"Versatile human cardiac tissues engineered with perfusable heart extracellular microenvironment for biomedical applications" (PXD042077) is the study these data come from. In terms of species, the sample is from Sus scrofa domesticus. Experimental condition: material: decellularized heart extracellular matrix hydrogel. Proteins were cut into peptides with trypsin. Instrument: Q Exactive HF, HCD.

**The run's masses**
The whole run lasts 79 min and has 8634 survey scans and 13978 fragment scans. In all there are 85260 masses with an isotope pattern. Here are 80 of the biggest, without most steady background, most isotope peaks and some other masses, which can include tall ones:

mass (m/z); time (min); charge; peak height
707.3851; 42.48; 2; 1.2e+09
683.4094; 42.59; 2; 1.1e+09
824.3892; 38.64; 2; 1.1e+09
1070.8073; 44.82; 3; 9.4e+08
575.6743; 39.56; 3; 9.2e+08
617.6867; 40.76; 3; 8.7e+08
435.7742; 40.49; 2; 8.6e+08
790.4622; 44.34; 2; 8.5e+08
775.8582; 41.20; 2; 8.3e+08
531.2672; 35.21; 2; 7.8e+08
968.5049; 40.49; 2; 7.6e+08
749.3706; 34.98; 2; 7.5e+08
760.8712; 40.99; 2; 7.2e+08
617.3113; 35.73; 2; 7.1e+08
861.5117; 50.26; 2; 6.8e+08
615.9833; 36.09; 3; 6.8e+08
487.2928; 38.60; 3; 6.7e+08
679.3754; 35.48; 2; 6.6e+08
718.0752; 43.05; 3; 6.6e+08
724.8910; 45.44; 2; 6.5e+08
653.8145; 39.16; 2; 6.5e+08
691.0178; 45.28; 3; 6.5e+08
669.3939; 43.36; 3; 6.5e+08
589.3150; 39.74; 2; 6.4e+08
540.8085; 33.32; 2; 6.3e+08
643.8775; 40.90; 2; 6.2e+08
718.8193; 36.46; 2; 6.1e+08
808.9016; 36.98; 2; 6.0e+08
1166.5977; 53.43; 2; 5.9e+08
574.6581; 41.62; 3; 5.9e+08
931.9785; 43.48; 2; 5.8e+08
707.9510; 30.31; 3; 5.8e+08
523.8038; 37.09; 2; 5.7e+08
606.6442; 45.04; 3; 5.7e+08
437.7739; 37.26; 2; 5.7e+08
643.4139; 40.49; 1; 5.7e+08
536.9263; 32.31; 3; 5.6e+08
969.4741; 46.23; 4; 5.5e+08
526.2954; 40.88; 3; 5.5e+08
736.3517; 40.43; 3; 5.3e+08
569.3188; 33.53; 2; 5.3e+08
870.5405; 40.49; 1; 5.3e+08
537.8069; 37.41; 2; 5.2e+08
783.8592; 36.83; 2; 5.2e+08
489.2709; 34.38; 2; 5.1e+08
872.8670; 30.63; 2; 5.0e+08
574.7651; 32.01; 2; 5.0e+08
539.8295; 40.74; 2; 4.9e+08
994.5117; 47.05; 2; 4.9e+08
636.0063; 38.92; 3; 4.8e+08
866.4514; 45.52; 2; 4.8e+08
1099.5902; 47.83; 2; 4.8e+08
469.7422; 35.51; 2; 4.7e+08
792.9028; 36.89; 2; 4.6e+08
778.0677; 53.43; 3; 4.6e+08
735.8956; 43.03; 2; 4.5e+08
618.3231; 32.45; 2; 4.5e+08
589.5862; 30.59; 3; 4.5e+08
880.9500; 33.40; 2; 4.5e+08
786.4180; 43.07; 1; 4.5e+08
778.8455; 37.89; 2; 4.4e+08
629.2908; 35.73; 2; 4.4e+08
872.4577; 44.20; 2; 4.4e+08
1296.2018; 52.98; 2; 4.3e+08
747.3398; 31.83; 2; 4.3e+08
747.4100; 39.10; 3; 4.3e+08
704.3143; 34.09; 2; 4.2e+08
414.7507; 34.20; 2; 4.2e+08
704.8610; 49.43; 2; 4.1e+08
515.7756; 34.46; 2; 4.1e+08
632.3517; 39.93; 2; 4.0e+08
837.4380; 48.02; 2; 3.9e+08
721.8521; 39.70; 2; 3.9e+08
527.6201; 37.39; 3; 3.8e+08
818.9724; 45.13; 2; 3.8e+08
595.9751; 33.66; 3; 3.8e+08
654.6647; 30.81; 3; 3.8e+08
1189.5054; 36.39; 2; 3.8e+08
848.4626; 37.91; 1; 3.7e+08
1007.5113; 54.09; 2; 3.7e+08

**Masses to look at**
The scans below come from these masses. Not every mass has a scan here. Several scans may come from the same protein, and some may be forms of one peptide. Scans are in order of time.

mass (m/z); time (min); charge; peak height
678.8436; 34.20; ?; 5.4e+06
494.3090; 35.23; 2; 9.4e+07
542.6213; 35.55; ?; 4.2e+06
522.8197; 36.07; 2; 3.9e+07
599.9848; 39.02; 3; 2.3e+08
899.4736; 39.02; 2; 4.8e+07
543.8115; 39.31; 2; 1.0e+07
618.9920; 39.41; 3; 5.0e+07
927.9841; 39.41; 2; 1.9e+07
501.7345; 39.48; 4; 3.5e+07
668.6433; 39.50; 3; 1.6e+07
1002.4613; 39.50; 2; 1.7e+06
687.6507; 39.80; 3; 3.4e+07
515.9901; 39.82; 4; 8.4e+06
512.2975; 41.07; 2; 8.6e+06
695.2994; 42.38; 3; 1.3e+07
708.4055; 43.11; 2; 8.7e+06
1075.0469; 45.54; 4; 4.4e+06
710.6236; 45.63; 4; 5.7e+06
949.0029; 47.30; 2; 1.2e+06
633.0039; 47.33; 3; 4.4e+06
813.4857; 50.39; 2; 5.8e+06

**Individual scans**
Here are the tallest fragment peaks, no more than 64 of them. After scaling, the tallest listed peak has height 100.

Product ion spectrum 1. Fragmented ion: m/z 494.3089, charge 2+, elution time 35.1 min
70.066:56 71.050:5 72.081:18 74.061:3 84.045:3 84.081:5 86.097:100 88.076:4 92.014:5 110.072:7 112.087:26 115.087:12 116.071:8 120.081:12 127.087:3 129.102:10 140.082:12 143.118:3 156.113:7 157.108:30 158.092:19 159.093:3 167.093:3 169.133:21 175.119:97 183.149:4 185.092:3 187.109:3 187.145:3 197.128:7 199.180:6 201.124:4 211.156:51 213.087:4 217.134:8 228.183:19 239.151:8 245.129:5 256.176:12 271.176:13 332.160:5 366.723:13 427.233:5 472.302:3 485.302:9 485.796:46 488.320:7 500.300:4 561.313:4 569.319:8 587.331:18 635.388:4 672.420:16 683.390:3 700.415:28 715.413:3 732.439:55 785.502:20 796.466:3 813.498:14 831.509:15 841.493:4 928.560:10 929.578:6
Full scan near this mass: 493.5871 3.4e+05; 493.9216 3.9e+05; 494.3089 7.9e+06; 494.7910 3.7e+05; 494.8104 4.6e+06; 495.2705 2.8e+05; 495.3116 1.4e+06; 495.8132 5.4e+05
Fragment matches: 86.097 immonium L/I, 175.119 y(1), 70.066 immonium P, 732.439 y(6), 485.796 p-NH3^2, 157.108 y(1)-H2O, 700.415 b(6), 112.087 immonium R-NH3, 169.133 VP-CO internal, 785.502 a(7), 228.183 a(2), 158.092 y(1)-NH3, 72.081 immonium V, 587.331 b(5), 672.420 a(6), 831.509 y(7), 813.498 b(7), 366.723 y(6)^2, 271.176 y(2)-NH3, 256.176 b(2), 120.081 immonium F, 485.302 p-H2O^2, 239.151 b(2)-NH3, 569.319 b(5)-H2O, 217.134 PF-CO internal, 488.320 y(4), 197.128 VP internal, 245.129 PF internal, 332.160 PFS internal, 500.300 b(4), 635.388 y(5), 201.124 SL internal, 796.466 b(7)-NH3, 472.302 a(4), 715.413 y(6)-NH3, 683.390 b(6)-NH3
Peptide call: RVPFSLLR
How sure: 99%
Other candidates: nothing close

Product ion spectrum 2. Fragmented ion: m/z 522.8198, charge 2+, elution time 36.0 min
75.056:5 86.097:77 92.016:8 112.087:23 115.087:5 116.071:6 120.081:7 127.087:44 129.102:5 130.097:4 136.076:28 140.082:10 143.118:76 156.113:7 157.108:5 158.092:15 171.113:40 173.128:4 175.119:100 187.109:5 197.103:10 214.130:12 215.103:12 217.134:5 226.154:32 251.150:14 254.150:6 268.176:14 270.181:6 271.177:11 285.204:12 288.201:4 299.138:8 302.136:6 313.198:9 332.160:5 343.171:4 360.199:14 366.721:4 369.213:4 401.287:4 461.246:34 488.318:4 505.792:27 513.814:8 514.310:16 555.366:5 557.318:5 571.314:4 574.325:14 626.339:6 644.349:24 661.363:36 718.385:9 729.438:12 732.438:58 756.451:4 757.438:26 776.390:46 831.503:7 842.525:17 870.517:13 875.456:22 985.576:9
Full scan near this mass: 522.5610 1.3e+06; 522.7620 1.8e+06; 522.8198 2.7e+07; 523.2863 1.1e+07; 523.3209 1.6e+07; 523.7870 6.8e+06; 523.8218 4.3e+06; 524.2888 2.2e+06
Against scan 1, the neutral mass is about 57.02 Da heavier. The peaks in common include that scan's y(1), y(4), y(6), y(6)^2 and y(7). Shifted by that mass: scan 1's b(2) to 313.198, b(4) to 557.318, b(5) to 644.349, b(6) to 757.438, b(7) to 870.517.
Fragment matches: 175.119 y(1), 86.097 immonium L/I, 732.438 y(6), 757.438 b(6), 644.349 b(5), 112.087 immonium R-NH3, 842.525 a(7), 514.310 p-NH3^2, 158.092 y(1)-NH3, 870.517 b(7), 285.204 a(2), 214.130 b(1), 729.438 a(6), 271.177 y(2)-NH3, 313.198 b(2), 513.814 p-H2O^2, 831.503 y(7), 120.081 immonium F, 626.339 b(5)-H2O, 332.160 PFS internal, 157.108 y(1)-H2O, 557.318 b(4), 488.318 y(4), 401.287 y(3), 288.201 y(2), 366.721 y(6)^2
Peptide call: [+57.0215]-RVPFSLLR
How sure: 85%
Other candidates: nothing close

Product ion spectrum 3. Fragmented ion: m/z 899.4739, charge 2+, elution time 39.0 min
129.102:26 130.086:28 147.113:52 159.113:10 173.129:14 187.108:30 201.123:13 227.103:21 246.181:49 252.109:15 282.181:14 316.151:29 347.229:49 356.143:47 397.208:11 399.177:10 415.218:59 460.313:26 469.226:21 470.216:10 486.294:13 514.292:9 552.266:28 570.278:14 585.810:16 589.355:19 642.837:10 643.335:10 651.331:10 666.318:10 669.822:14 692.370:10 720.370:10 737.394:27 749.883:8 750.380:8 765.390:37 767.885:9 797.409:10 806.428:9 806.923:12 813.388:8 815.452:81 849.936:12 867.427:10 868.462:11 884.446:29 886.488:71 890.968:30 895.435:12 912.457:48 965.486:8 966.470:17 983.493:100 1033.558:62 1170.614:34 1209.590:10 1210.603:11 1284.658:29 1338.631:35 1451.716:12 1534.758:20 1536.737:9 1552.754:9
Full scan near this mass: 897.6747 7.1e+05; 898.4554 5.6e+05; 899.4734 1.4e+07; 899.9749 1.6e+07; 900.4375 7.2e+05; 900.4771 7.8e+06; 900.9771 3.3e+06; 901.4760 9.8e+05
Fragment matches: 983.493 b(9), 815.452 y(7), 886.488 y(8), 1033.558 y(9), 415.218 b(4), 147.113 y(1), 246.181 y(2), 347.229 y(3), 912.457 b(8), 356.143 PEE internal, 765.390 b(7), 1338.631 b(12), 1170.614 y(10), 890.968 p-NH3^2, 187.108 b(2), 316.151 SLD internal, 1284.658 y(11), 130.086 y(1)-NH3, 737.394 a(7), 460.313 y(4), 129.102 y(1)-H2O, 227.103 PE internal, 469.226 PEEL internal, 1534.758 b(14)-H2O, 589.355 y(5), 966.470 b(9)-NH3, 585.810 y(10)^2, 252.109 NH internal, 282.181 b(3)-H2O, 669.822 b(12)^2, 570.278 PEELT internal, 173.129 SL-CO internal, 486.294 a(5), 201.123 SL internal, 1451.716 b(13), 806.923 y(14)^2+i, 895.435 b(8)-NH3, 849.936 y(15)^2, 1210.603 b(11)+i, 397.208 b(4)-H2O, 797.409 y(14)-H2O^2, 470.216 NHFA internal, 692.370 y(12)^2, 159.113 a(2), 1209.590 b(11), 399.177 NHF internal, 643.335 y(11)^2+i, 642.837 y(11)^2, 767.885 b(14)-H2O^2, 514.292 b(5), 1552.754 b(14), 806.428 y(14)^2, 750.380 y(13)^2+i, 749.883 y(13)^2, 965.486 b(9)-H2O
Peptide call: VSLDVNHFAPEELTVK
How sure: 99%
Other candidates: nothing close

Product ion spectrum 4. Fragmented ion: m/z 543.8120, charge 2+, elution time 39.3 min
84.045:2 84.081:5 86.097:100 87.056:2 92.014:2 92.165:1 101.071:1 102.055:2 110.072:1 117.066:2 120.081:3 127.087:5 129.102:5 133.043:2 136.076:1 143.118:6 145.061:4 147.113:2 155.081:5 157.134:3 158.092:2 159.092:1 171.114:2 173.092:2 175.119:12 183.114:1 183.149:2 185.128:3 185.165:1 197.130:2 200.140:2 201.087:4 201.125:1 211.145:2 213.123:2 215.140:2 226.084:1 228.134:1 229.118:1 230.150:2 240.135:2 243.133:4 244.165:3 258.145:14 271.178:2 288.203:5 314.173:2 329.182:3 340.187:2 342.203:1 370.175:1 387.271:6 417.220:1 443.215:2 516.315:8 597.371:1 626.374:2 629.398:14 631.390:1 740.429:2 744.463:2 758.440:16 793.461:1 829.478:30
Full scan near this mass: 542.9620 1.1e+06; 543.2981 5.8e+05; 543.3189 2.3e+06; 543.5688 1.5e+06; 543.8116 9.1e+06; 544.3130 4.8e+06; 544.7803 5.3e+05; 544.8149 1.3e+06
Fragment matches: 86.097 immonium L/I, 829.478 y(7), 758.440 y(6), 258.145 b(3), 629.398 y(5), 175.119 y(1), 516.315 y(4), 387.271 y(3), 143.118 GI-CO internal, 288.203 y(2), 145.061 b(2), 201.087 AE internal, 243.133 EL internal, 185.128 IA internal, 157.134 IA-CO internal, 329.182 b(4), 740.429 y(6)-H2O, 314.173 IAE internal, 230.150 a(3), 117.066 a(2), 171.114 GI internal, 102.055 immonium E, 173.092 AE-CO internal, 271.178 y(2)-NH3, 443.215 AELE internal, 158.092 y(1)-NH3, 215.140 EL-CO internal, 84.045 immonium E-H2O, 240.135 b(3)-H2O, 229.118 EV internal, 201.125 EV-CO internal, 342.203 LEV internal
Peptide call: SGIAELEVLR
How sure: 99%
Other candidates: nothing close

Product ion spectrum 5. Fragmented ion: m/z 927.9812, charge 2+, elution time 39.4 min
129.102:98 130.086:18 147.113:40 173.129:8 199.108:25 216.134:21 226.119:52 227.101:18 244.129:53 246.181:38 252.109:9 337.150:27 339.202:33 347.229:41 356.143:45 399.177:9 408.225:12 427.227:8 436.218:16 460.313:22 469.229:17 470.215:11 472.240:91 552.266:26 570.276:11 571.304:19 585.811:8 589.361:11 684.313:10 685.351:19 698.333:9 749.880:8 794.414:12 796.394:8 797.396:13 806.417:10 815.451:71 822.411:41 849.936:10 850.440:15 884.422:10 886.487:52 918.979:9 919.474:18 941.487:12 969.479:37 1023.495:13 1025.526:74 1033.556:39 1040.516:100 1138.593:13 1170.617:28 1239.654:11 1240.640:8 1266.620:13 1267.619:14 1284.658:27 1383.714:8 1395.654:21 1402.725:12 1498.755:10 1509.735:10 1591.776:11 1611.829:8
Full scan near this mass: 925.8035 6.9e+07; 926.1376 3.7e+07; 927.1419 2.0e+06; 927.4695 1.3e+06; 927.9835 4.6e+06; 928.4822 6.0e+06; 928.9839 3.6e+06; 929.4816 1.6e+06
Compared with scan 3, this peptide measures about 57.01 Da heavier. Shared peaks include scan 3's y(8), y(9), y(10), y(10)^2, y(11), y(13)^2, y(14)^2 and y(15)^2. Moved by the same mass: scan 3's b(2) to 244.129, b(4) to 472.240, b(5) to 571.304, b(7) to 822.411, b(8) to 969.479.
Fragment matches: 1040.516 b(9), 129.102 a(1), 472.240 b(4), 815.451 y(7), 244.129 b(2), 886.487 y(8), 226.119 b(2)-H2O, 356.143 PEE internal, 347.229 y(3), 822.411 b(7), 147.113 y(1), 1033.556 y(9), 246.181 y(2), 969.479 b(8), 339.202 b(3)-H2O, 1170.617 y(10), 1284.658 y(11), 199.108 PE-CO internal, 460.313 y(4), 1395.654 b(12), 216.134 a(2), 571.304 b(5), 685.351 b(6), 130.086 y(1)-NH3, 919.474 p-NH3^2, 227.101 PE internal, 469.229 PEEL internal, 850.440 y(15)^2+i, 1267.619 b(11)+i, 1266.620 b(11), 1023.495 b(9)-NH3, 794.414 a(7), 941.487 a(8), 1591.776 b(14)-H2O, 589.361 y(5), 570.276 PEELT internal, 470.215 NHFA internal, 806.417 y(14)^2, 849.936 y(15)^2, 1498.755 y(13), 918.979 p-H2O^2, 698.333 b(12)^2, 399.177 NHF internal, 252.109 NH internal, 585.811 y(10)^2, 749.880 y(13)^2, 1611.829 y(14), 1383.714 y(12), 796.394 b(14)-H2O^2
Peptide call: [+57.0215]-VSLDVNHFAPEELTVK
How sure: 85%
Other candidates: nothing close

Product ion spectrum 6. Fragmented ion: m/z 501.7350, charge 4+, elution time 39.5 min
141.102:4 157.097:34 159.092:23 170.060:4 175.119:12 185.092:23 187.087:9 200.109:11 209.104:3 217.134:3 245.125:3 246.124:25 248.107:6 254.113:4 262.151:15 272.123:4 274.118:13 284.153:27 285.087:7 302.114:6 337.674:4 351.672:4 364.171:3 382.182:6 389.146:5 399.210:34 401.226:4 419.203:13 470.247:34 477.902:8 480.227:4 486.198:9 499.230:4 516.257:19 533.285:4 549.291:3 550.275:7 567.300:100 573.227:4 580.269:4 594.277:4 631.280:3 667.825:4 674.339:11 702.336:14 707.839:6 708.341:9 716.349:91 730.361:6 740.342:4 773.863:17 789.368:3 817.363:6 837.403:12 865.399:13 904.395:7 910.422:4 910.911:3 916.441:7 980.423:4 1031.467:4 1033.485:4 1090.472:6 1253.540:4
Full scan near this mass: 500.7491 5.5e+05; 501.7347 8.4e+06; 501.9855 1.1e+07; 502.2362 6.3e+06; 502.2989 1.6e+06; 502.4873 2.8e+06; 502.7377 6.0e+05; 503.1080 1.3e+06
Fragment matches: 567.300 y(5), 716.349 y(11)^2, 399.210 y(3), 157.097 a(2), 470.247 y(4), 284.153 y(5)^2, 246.124 SW-CO internal, 159.092 immonium W, 185.092 b(2), 516.257 DPFR internal, 773.863 y(12)^2, 262.151 y(2), 702.336 PFRDW internal, 419.203 FRD internal, 274.118 SW internal, 865.399 PFRDWY internal, 175.119 y(1), 200.109 y(3)^2, 486.198 PSWD internal, 708.341 y(11)-NH3^2+i, 477.902 y(11)^3, 550.275 y(5)-NH3, 916.441 y(7), 707.839 y(11)-NH3^2, 730.361 y(6), 302.114 WD internal, 382.182 y(3)-NH3, 389.146 SWD internal, 254.113 b(3)-H2O, 910.422 y(14)^2, 272.123 b(3), 667.825 y(10)^2, 573.227 b(5), 1031.467 y(8), 549.291 y(5)-H2O, 209.104 AH internal, 245.125 y(2)-NH3
Peptide call: SPSWDPFRDWYPAHSR
How sure: 99%
Other candidates: nothing close

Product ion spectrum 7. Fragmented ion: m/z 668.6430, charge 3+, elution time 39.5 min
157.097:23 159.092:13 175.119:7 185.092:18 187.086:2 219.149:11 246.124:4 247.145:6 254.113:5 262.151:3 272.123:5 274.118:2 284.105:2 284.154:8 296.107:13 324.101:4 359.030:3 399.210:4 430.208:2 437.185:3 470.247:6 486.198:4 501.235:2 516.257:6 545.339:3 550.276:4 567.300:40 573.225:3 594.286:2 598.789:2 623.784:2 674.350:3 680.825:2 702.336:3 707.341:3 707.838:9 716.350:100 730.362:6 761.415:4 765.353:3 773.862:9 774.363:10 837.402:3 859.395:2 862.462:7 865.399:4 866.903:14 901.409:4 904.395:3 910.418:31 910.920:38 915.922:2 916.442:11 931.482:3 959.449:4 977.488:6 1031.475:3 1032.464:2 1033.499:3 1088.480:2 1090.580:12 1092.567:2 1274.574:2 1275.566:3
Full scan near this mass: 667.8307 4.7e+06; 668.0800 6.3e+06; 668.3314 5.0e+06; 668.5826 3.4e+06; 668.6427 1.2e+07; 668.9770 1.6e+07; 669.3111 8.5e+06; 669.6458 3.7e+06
Same neutral mass as scan 6, in a different charge state and at about the same time. Shared peaks include that scan's y(5), y(5)^2, y(6), y(7), y(8), y(11)^2, y(12)^2 and y(14)^2.
Fragment matches: 716.350 y(11)^2, 567.300 y(5), 910.920 y(14)^2+i, 910.418 y(14)^2, 157.097 a(2), 185.092 b(2), 866.903 y(13)^2, 159.092 immonium W, 916.442 y(7), 774.363 y(12)^2+i, 773.862 y(12)^2, 707.838 y(11)-NH3^2, 284.154 y(5)^2, 175.119 y(1), 470.247 y(4), 730.362 y(6), 516.257 DPFR internal, 272.123 b(3), 254.113 b(3)-H2O, 399.210 y(3), 486.198 PSWD internal, 865.399 PFRDWY internal, 246.124 SW-CO internal, 901.409 y(14)-H2O^2, 550.276 y(5)-NH3, 1031.475 y(8), 707.341 y(11)-H2O^2, 573.225 b(5), 702.336 PFRDW internal, 262.151 y(2), 765.353 y(12)-NH3^2, 274.118 SW internal, 1088.480 b(9), 594.286 y(9)^2
Peptide call: SPSWDPFRDWYPAHSR
How sure: 99%
Other candidates: nothing close

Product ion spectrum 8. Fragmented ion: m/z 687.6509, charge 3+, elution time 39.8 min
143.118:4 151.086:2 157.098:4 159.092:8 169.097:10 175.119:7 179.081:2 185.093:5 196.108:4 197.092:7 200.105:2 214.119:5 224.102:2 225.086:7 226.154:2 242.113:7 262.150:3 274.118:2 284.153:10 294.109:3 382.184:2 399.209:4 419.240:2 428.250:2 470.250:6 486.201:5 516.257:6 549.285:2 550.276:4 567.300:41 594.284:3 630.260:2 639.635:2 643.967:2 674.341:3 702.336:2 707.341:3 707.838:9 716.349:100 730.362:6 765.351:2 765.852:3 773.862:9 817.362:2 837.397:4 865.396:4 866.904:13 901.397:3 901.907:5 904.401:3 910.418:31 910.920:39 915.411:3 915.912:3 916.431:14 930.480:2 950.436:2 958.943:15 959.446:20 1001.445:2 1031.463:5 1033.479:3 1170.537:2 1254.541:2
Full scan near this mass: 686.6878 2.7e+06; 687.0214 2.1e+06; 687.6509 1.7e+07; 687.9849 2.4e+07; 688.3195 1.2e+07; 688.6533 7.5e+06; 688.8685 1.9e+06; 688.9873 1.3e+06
Against scan 6, this peptide measures about 57.02 Da heavier. Shared peaks include that scan's y(4), y(5), y(5)^2, y(6), y(8), y(11)^2, y(12)^2 and y(14)^2. Shifted by that mass: scan 6's b(2) to 242.113.
Fragment matches: 716.349 y(11)^2, 567.300 y(5), 910.920 y(14)^2+i, 910.418 y(14)^2, 959.446 y(15)^2+i, 958.943 y(15)^2, 866.904 y(13)^2, 284.153 y(5)^2, 169.097 PA internal, 773.862 y(12)^2, 707.838 y(11)-NH3^2, 159.092 immonium W, 242.113 b(2), 175.119 y(1), 730.362 y(6), 516.257 DPFR internal, 470.250 y(4), 486.201 PSWD internal, 901.907 y(14)-NH3^2, 185.093 PS internal, 1031.463 y(8), 214.119 a(2), 550.276 y(5)-NH3, 865.396 PFRDWY internal, 157.098 PS-CO internal, 399.209 y(3), 262.150 y(2), 707.341 y(11)-H2O^2, 765.852 y(12)-NH3^2+i, 594.284 y(9)^2, 950.436 y(15)-NH3^2, 702.336 PFRDW internal, 765.351 y(12)-NH3^2, 382.184 y(3)-NH3, 639.635 y(15)^3, 274.118 SW internal, 549.285 y(5)-H2O, 1170.537 y(9)-NH3, 224.102 b(2)-H2O
Peptide call: [+57.0215]-SPSWDPFRDWYPAHSR
How sure: 90%
Other candidates: nothing close

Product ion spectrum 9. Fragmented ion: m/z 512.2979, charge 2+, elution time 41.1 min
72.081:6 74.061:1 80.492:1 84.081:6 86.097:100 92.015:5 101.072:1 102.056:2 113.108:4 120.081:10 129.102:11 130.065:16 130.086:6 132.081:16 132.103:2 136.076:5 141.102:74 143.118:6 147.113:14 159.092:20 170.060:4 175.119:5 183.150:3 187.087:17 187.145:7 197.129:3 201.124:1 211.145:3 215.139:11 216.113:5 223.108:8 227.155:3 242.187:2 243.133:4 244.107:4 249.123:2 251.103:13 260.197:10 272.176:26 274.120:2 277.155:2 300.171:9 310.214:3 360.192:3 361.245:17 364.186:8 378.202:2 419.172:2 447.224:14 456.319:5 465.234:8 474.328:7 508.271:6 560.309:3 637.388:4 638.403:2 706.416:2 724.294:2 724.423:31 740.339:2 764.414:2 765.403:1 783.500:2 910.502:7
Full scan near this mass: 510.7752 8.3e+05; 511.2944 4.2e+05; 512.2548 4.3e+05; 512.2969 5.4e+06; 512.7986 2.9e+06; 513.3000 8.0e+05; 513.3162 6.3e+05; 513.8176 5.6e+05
Fragment matches: 86.097 immonium L/I, 724.423 y(6), 272.176 a(2), 159.092 immonium W, 361.245 y(3), 147.113 y(1), 251.103 SY internal, 129.102 y(1)-H2O, 215.139 LT internal, 260.197 y(2), 300.171 b(2), 364.186 SYL internal, 223.108 SY-CO internal, 465.234 SYLT internal, 187.145 LT-CO internal, 474.328 y(4), 910.502 y(7), 84.081 immonium K-NH3, 130.086 y(1)-NH3, 136.076 immonium Y, 456.319 y(4)-H2O, 637.388 y(5), 197.129 LT-H2O internal, 360.192 YLT-H2O internal, 277.155 YL internal, 242.187 y(2)-H2O, 274.120 WS internal, 378.202 YLT internal, 706.416 y(6)-H2O, 74.061 immonium T
Peptide call: LWSYLTLK
How sure: 99%
Other candidates: nothing close

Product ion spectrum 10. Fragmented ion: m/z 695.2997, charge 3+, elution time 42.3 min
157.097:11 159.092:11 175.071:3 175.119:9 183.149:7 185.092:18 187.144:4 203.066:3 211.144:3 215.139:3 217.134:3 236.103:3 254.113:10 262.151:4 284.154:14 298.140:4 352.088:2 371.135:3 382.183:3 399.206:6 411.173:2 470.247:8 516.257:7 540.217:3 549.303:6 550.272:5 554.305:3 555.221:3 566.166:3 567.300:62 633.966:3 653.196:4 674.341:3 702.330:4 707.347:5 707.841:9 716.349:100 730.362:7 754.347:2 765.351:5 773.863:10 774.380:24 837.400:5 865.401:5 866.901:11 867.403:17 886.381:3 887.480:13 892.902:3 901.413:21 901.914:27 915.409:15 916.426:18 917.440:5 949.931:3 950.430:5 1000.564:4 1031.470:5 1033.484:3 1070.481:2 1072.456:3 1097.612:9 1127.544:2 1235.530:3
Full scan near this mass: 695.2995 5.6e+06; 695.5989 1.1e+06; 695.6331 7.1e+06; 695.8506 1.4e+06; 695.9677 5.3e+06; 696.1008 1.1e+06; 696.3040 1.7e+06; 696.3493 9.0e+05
Against scan 8, this peptide measures about 22.95 Da heavier. Shared peaks include that scan's y(4), y(5), y(5)^2, y(6), y(8), y(11)^2, y(12)^2 and y(13)^2.
Fragment matches: 716.349 y(11)^2, 567.300 y(5), 901.914 y(14)-H3PO4^2+i, 901.413 y(14)-H3PO4^2, 185.092 b(2), 867.403 y(13)^2+i, 284.154 y(5)^2, 159.092 immonium W, 157.097 a(2), 866.901 y(13)^2, 254.113 b(3)-H3PO4, 773.863 y(12)^2, 175.119 y(1), 707.841 y(11)-NH3^2, 470.247 y(4), 516.257 DPFR internal, 730.362 y(6), 399.206 y(3), 865.401 PFRDWY internal, 550.272 y(5)-NH3, 1031.470 y(8), 707.347 y(11)-H2O^2, 950.430 y(15)-H3PO4^2+i, 765.351 y(12)-NH3^2, 653.196 b(5), 262.151 y(2), 382.183 y(3)-NH3, 949.931 y(15)-H3PO4^2, 555.221 b(5)-H3PO4, 566.166 PS[+79.9663]WD internal, 352.088 b(3)
Peptide call: SPS[+79.9663]WDPFRDWYPAHSR
How sure: 99%
Other candidates: nothing close

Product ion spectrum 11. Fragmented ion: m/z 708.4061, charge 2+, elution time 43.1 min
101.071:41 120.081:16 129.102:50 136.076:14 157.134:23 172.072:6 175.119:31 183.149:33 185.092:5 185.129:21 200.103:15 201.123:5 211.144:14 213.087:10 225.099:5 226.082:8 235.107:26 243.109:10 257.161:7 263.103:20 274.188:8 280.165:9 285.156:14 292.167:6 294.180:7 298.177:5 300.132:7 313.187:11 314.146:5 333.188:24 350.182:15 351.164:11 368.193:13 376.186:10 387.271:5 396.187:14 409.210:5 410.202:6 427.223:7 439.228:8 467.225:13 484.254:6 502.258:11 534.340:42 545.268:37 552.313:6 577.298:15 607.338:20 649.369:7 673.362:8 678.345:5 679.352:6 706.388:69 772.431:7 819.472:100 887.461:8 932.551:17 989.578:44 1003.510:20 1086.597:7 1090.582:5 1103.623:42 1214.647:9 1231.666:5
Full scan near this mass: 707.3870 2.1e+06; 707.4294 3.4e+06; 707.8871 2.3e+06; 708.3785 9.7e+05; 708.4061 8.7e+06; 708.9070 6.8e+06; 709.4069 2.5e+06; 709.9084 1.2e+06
Fragment matches: 819.472 y(7), 706.388 y(6), 989.578 y(9), 534.340 y(4), 1103.623 y(10), 101.071 immonium Q, 175.119 y(1), 235.107 DF-CO internal, 157.134 a(2), 185.129 b(2), 607.338 y(11)-H2O^2, 263.103 DF internal, 932.551 y(8), 120.081 immonium F, 200.103 AQ internal, 285.156 NGI internal, 467.225 b(5)-NH3, 313.187 b(3), 243.109 QN internal, 376.186 DFI internal, 1214.647 y(11)-NH3, 274.188 y(2), 1086.597 y(10)-NH3, 257.161 y(2)-NH3, 300.132 QNG internal, 649.369 y(5), 172.072 NG internal, 552.313 y(10)^2, 410.202 b(4)-NH3, 484.254 b(5), 314.146 AQN internal, 387.271 y(3)
Peptide call: IAQNGILGDFIVR
How sure: 99%
Other candidates: nothing close
Likely also present: ISPLPDITPADFK (2+), giving 201.123 b(2), 294.180 y(2), 298.177 b(3), 409.210 y(3), 577.298 y(5), 678.345 y(6), 1003.510 y(9)

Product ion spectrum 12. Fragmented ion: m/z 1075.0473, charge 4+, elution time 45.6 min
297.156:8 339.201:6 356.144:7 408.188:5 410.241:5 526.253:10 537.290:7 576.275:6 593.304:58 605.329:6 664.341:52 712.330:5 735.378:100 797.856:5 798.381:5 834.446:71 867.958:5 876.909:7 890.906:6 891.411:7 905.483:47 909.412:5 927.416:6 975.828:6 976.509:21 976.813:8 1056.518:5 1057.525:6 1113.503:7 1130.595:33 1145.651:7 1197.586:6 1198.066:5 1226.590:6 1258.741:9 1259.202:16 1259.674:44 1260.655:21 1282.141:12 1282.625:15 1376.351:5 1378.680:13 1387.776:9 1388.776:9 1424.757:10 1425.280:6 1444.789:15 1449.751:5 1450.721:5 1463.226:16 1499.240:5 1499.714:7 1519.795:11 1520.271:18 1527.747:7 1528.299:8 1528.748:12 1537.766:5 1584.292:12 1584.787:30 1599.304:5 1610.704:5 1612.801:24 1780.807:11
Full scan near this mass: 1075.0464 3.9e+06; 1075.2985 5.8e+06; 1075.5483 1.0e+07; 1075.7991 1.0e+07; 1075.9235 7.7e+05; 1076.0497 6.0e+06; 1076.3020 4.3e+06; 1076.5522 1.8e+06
Fragment matches: 735.378 y(7), 834.446 y(8), 593.304 y(5), 664.341 y(6), 905.483 y(9), 1130.595 y(12), 1584.787 b(27)^2+i, 1612.801 b(28)^2, 1463.226 b(25)^2, 1584.292 b(27)^2, 1282.141 b(21)^2, 1780.807 b(14), 526.253 b(4), 297.156 y(5)^2, 891.411 b(14)^2+i, 537.290 y(11)^2, 1113.503 b(8), 356.144 PEE internal, 1226.590 b(9), 927.416 b(7), 576.275 y(5)-NH3, 975.828 b(25)^3, 605.329 PPPAIE internal, 339.201 PAAV internal, 890.906 b(14)^2, 1056.518 b(27)^3, 408.188 y(3)-NH3, 410.241 PAAVA internal, 909.412 b(7)-H2O, 867.958 y(18)^2, 1376.351 y(38)^3, 712.330 b(5)
Peptide call: [+57.0215]-LPEEWSQWLSHSGWPGYVRPLPPPAIEGPAAVAAPAYSR
How sure: 30%
Other candidates: LPE[+57.0215]EWSQWLSHSGWPGYVRPLPPPAIEGPAAVAAPAYSR - 15%; LPEE[+57.0215]WSQWLSHSGWPGYVRPLPPPAIEGPAAVAAPAYSR - 15%
Positional isomers that this scan does not fully resolve.

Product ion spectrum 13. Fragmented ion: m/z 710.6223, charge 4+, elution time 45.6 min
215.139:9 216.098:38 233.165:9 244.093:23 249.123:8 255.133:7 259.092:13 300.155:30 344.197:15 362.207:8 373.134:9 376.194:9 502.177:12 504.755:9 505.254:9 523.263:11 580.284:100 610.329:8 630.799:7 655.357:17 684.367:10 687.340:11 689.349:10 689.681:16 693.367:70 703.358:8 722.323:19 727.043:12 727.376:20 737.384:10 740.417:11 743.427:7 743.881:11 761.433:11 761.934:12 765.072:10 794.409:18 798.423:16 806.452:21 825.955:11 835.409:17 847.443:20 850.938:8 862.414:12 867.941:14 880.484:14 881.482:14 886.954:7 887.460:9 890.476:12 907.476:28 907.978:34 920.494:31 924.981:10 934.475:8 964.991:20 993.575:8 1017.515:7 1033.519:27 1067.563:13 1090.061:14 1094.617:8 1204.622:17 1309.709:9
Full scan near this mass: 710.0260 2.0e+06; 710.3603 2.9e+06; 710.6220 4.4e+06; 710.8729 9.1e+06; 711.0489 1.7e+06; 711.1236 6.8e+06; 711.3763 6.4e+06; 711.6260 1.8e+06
Fragment matches: 580.284 y(5), 693.367 y(6), 216.098 QD-CO internal, 907.978 y(15)^2+i, 920.494 y(8), 300.155 b(3), 907.476 y(15)^2, 1033.519 y(17)^2, 244.093 QD internal, 806.452 y(7), 847.443 y(21)^3, 727.376 y(18)^3+i, 964.991 y(16)^2, 1204.622 y(10), 798.423 y(20)^3, 689.681 y(17)^3+i, 344.197 LFT-H2O internal, 1090.061 y(18)^2, 1067.563 y(9), 727.043 y(18)^3, 523.263 y(4), 689.349 y(17)^3, 376.194 y(3), 505.254 y(4)-H2O, 887.460 b(15)^2+i, 215.139 TI internal, 249.123 FT internal, 362.207 LFT internal, 850.938 y(14)^2, 1017.515 b(17)^2, 886.954 b(15)^2
Peptide call: DALFTILHDLRPQDHFNIIGFSNR
How sure: 99%
Other candidates: nothing close

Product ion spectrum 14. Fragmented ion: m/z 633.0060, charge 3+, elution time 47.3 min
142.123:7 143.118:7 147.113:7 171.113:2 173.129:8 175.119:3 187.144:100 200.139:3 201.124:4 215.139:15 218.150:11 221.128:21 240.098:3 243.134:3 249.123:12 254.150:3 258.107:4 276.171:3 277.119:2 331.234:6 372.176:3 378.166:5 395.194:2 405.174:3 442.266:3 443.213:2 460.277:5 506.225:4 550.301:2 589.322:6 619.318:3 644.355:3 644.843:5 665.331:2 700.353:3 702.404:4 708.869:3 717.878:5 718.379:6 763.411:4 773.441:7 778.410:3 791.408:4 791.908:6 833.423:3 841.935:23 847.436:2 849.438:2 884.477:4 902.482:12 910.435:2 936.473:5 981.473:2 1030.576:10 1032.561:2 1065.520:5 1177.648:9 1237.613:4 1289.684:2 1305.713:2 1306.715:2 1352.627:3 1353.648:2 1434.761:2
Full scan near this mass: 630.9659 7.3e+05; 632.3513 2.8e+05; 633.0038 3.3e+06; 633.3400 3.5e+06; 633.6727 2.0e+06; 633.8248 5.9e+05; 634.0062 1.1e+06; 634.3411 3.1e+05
Fragment matches: 187.144 a(2), 841.935 y(14)^2, 221.128 TF-CO internal, 215.139 b(2), 249.123 TF internal, 902.482 y(8), 218.150 y(2), 1030.576 y(9), 1177.648 y(10), 773.441 y(7), 147.113 y(1), 589.322 y(5), 331.234 y(3), 791.908 y(13)^2+i, 718.379 y(12)^2+i, 378.166 TFE internal, 460.277 y(4), 717.878 y(12)^2, 644.843 y(11)-NH3^2, 791.408 y(13)^2, 506.225 TFEQ internal, 258.107 EQ internal, 201.124 y(2)-NH3, 702.404 y(6), 884.477 y(8)-H2O, 708.869 y(12)-H2O^2, 240.098 EQ-H2O internal, 833.423 y(14)-NH3^2, 405.174 FEQ internal, 644.355 y(11)-H2O^2, 200.139 y(2)-H2O, 442.266 y(4)-H2O, 276.171 FK internal, 372.176 LEE internal, 243.134 LE internal, 277.119 FE internal, 443.213 EALE internal, 1434.761 y(12), 1306.715 y(11)+i, 1305.713 y(11)
Peptide call: TITFEQFKEALEELAK
How sure: 99%
Other candidates: nothing close
Likely also present: SIESALDDLFR (2+), giving 175.119 y(1), 550.301 y(4), 778.410 y(6), 936.473 y(8), 1065.520 y(9)

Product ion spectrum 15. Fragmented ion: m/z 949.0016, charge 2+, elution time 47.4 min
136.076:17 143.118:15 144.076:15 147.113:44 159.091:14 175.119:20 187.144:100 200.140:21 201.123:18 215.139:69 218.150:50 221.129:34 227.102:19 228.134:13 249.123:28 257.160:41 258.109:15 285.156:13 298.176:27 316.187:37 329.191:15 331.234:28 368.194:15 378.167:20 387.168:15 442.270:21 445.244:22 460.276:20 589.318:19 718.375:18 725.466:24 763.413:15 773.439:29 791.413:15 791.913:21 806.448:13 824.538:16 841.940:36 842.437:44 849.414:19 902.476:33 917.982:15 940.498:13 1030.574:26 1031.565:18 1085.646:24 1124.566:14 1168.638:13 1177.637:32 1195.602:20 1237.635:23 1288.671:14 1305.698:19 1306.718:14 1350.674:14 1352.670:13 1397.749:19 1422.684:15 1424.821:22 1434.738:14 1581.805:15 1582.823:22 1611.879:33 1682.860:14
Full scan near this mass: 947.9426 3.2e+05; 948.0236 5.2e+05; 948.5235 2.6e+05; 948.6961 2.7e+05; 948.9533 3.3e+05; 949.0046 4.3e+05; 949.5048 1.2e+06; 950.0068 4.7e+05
Same neutral mass as scan 14, at another charge and at about the same time. Recurring here: scan 14's y(7), y(8), y(9), y(10), y(11), y(12), y(13)^2 and y(14)^2.
Fragment matches: 187.144 a(2), 215.139 b(2), 218.150 y(2), 842.437 y(14)^2+i, 147.113 y(1), 316.187 b(3), 841.940 y(14)^2, 221.129 TF-CO internal, 902.476 y(8), 1177.637 y(10), 773.439 y(7), 249.123 TF internal, 331.234 y(3), 298.176 b(3)-H2O, 1030.574 y(9), 445.244 b(4)-H2O, 200.140 y(2)-H2O, 442.270 y(4)-H2O, 791.913 y(13)^2+i, 1195.602 b(10), 460.276 y(4), 378.167 TFE internal, 589.318 y(5), 849.414 b(7)-H2O, 1305.698 y(11), 201.123 y(2)-NH3, 258.109 EQ internal, 791.413 y(13)^2, 1581.805 y(13), 1682.860 y(14), 1434.738 y(12), 1288.671 y(11)-NH3, 1124.566 b(9), 940.498 p-NH3^2
Peptide call: TITFEQFKEALEELAK
How sure: 99%
Other candidates: nothing close

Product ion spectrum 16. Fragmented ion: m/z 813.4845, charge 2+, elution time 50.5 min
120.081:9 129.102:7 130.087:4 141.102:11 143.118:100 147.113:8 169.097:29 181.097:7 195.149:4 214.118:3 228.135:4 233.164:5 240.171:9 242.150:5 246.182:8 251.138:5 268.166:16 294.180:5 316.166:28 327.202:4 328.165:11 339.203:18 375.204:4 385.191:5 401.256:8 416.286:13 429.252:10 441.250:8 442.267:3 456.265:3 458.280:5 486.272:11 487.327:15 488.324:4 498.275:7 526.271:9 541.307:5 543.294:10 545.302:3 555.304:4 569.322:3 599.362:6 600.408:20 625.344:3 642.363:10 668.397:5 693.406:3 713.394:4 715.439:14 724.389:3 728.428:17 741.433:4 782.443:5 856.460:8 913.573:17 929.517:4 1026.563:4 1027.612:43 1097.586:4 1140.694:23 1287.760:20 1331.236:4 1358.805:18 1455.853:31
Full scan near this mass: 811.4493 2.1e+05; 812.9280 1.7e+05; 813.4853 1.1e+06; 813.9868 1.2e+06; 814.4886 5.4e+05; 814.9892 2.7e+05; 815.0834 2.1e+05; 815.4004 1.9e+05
Fragment matches: 1027.612 y(9), 600.408 y(5), 913.573 y(8), 487.327 y(4), 147.113 y(1), 129.102 y(1)-H2O, 1026.563 b(9), 713.394 b(6), 130.087 y(1)-NH3
Peptide call: KVLEENLEAIIRAK
How sure: 30%
Other candidates: nothing close

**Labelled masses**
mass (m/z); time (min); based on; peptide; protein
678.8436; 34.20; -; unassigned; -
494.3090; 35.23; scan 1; RVPFSLLR; HSPB1
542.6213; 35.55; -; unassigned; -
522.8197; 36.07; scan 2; [+57.0215]-RVPFSLLR; HSPB1
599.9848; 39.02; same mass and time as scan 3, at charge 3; VSLDVNHFAPEELTVK; HSPB1
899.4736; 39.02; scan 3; VSLDVNHFAPEELTVK; HSPB1
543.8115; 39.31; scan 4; SGIAELEVLR; ITIH5
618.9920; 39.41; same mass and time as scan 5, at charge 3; [+57.0215]-VSLDVNHFAPEELTVK; HSPB1
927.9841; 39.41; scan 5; [+57.0215]-VSLDVNHFAPEELTVK; HSPB1
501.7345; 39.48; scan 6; SPSWDPFRDWYPAHSR; HSPB1
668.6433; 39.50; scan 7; SPSWDPFRDWYPAHSR; HSPB1
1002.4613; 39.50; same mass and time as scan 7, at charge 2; SPSWDPFRDWYPAHSR; HSPB1
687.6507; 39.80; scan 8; [+57.0215]-SPSWDPFRDWYPAHSR; HSPB1
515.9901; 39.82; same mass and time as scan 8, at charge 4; [+57.0215]-SPSWDPFRDWYPAHSR; HSPB1
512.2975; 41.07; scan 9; LWSYLTLK; ITIH5
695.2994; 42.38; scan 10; SPS[+79.9663]WDPFRDWYPAHSR; HSPB1
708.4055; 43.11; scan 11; IAQNGILGDFIVR; ITIH5
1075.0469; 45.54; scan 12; [+57.0215]-LPEEWSQWLSHSGWPGYVRPLPPPAIEGPAAVAAPAYSR (only a guess); HSPB1, if the peptide is right
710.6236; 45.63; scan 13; DALFTILHDLRPQDHFNIIGFSNR; ITIH5
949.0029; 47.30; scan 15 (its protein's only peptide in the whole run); TITFEQFKEALEELAK; TPPP (rests on one peptide)
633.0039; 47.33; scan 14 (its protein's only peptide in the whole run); TITFEQFKEALEELAK; TPPP (rests on one peptide)
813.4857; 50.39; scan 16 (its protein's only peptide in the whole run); KVLEENLEAIIRAK (only a guess); TOMM20-like protein 1 (A0A8D1K419), if the peptide is right (rests on one peptide)

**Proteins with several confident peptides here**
- Scans 1, 2, 3, 5, 6, 7, 8 and 10: 3 peptides of Heat shock protein beta-1 (HSPB1, Q5S1U1). These scans cover residues 5-28 and 99-114 of its 207 residues. Scan 12 may belong here too.
- Scans 4, 9, 11 and 13: 4 peptides of Inter-alpha-trypsin inhibitor heavy chain H5 (ITIH5, K9J4W0). These scans cover residues 195-204, 249-261, 316-339 and 576-583 of its 944 residues.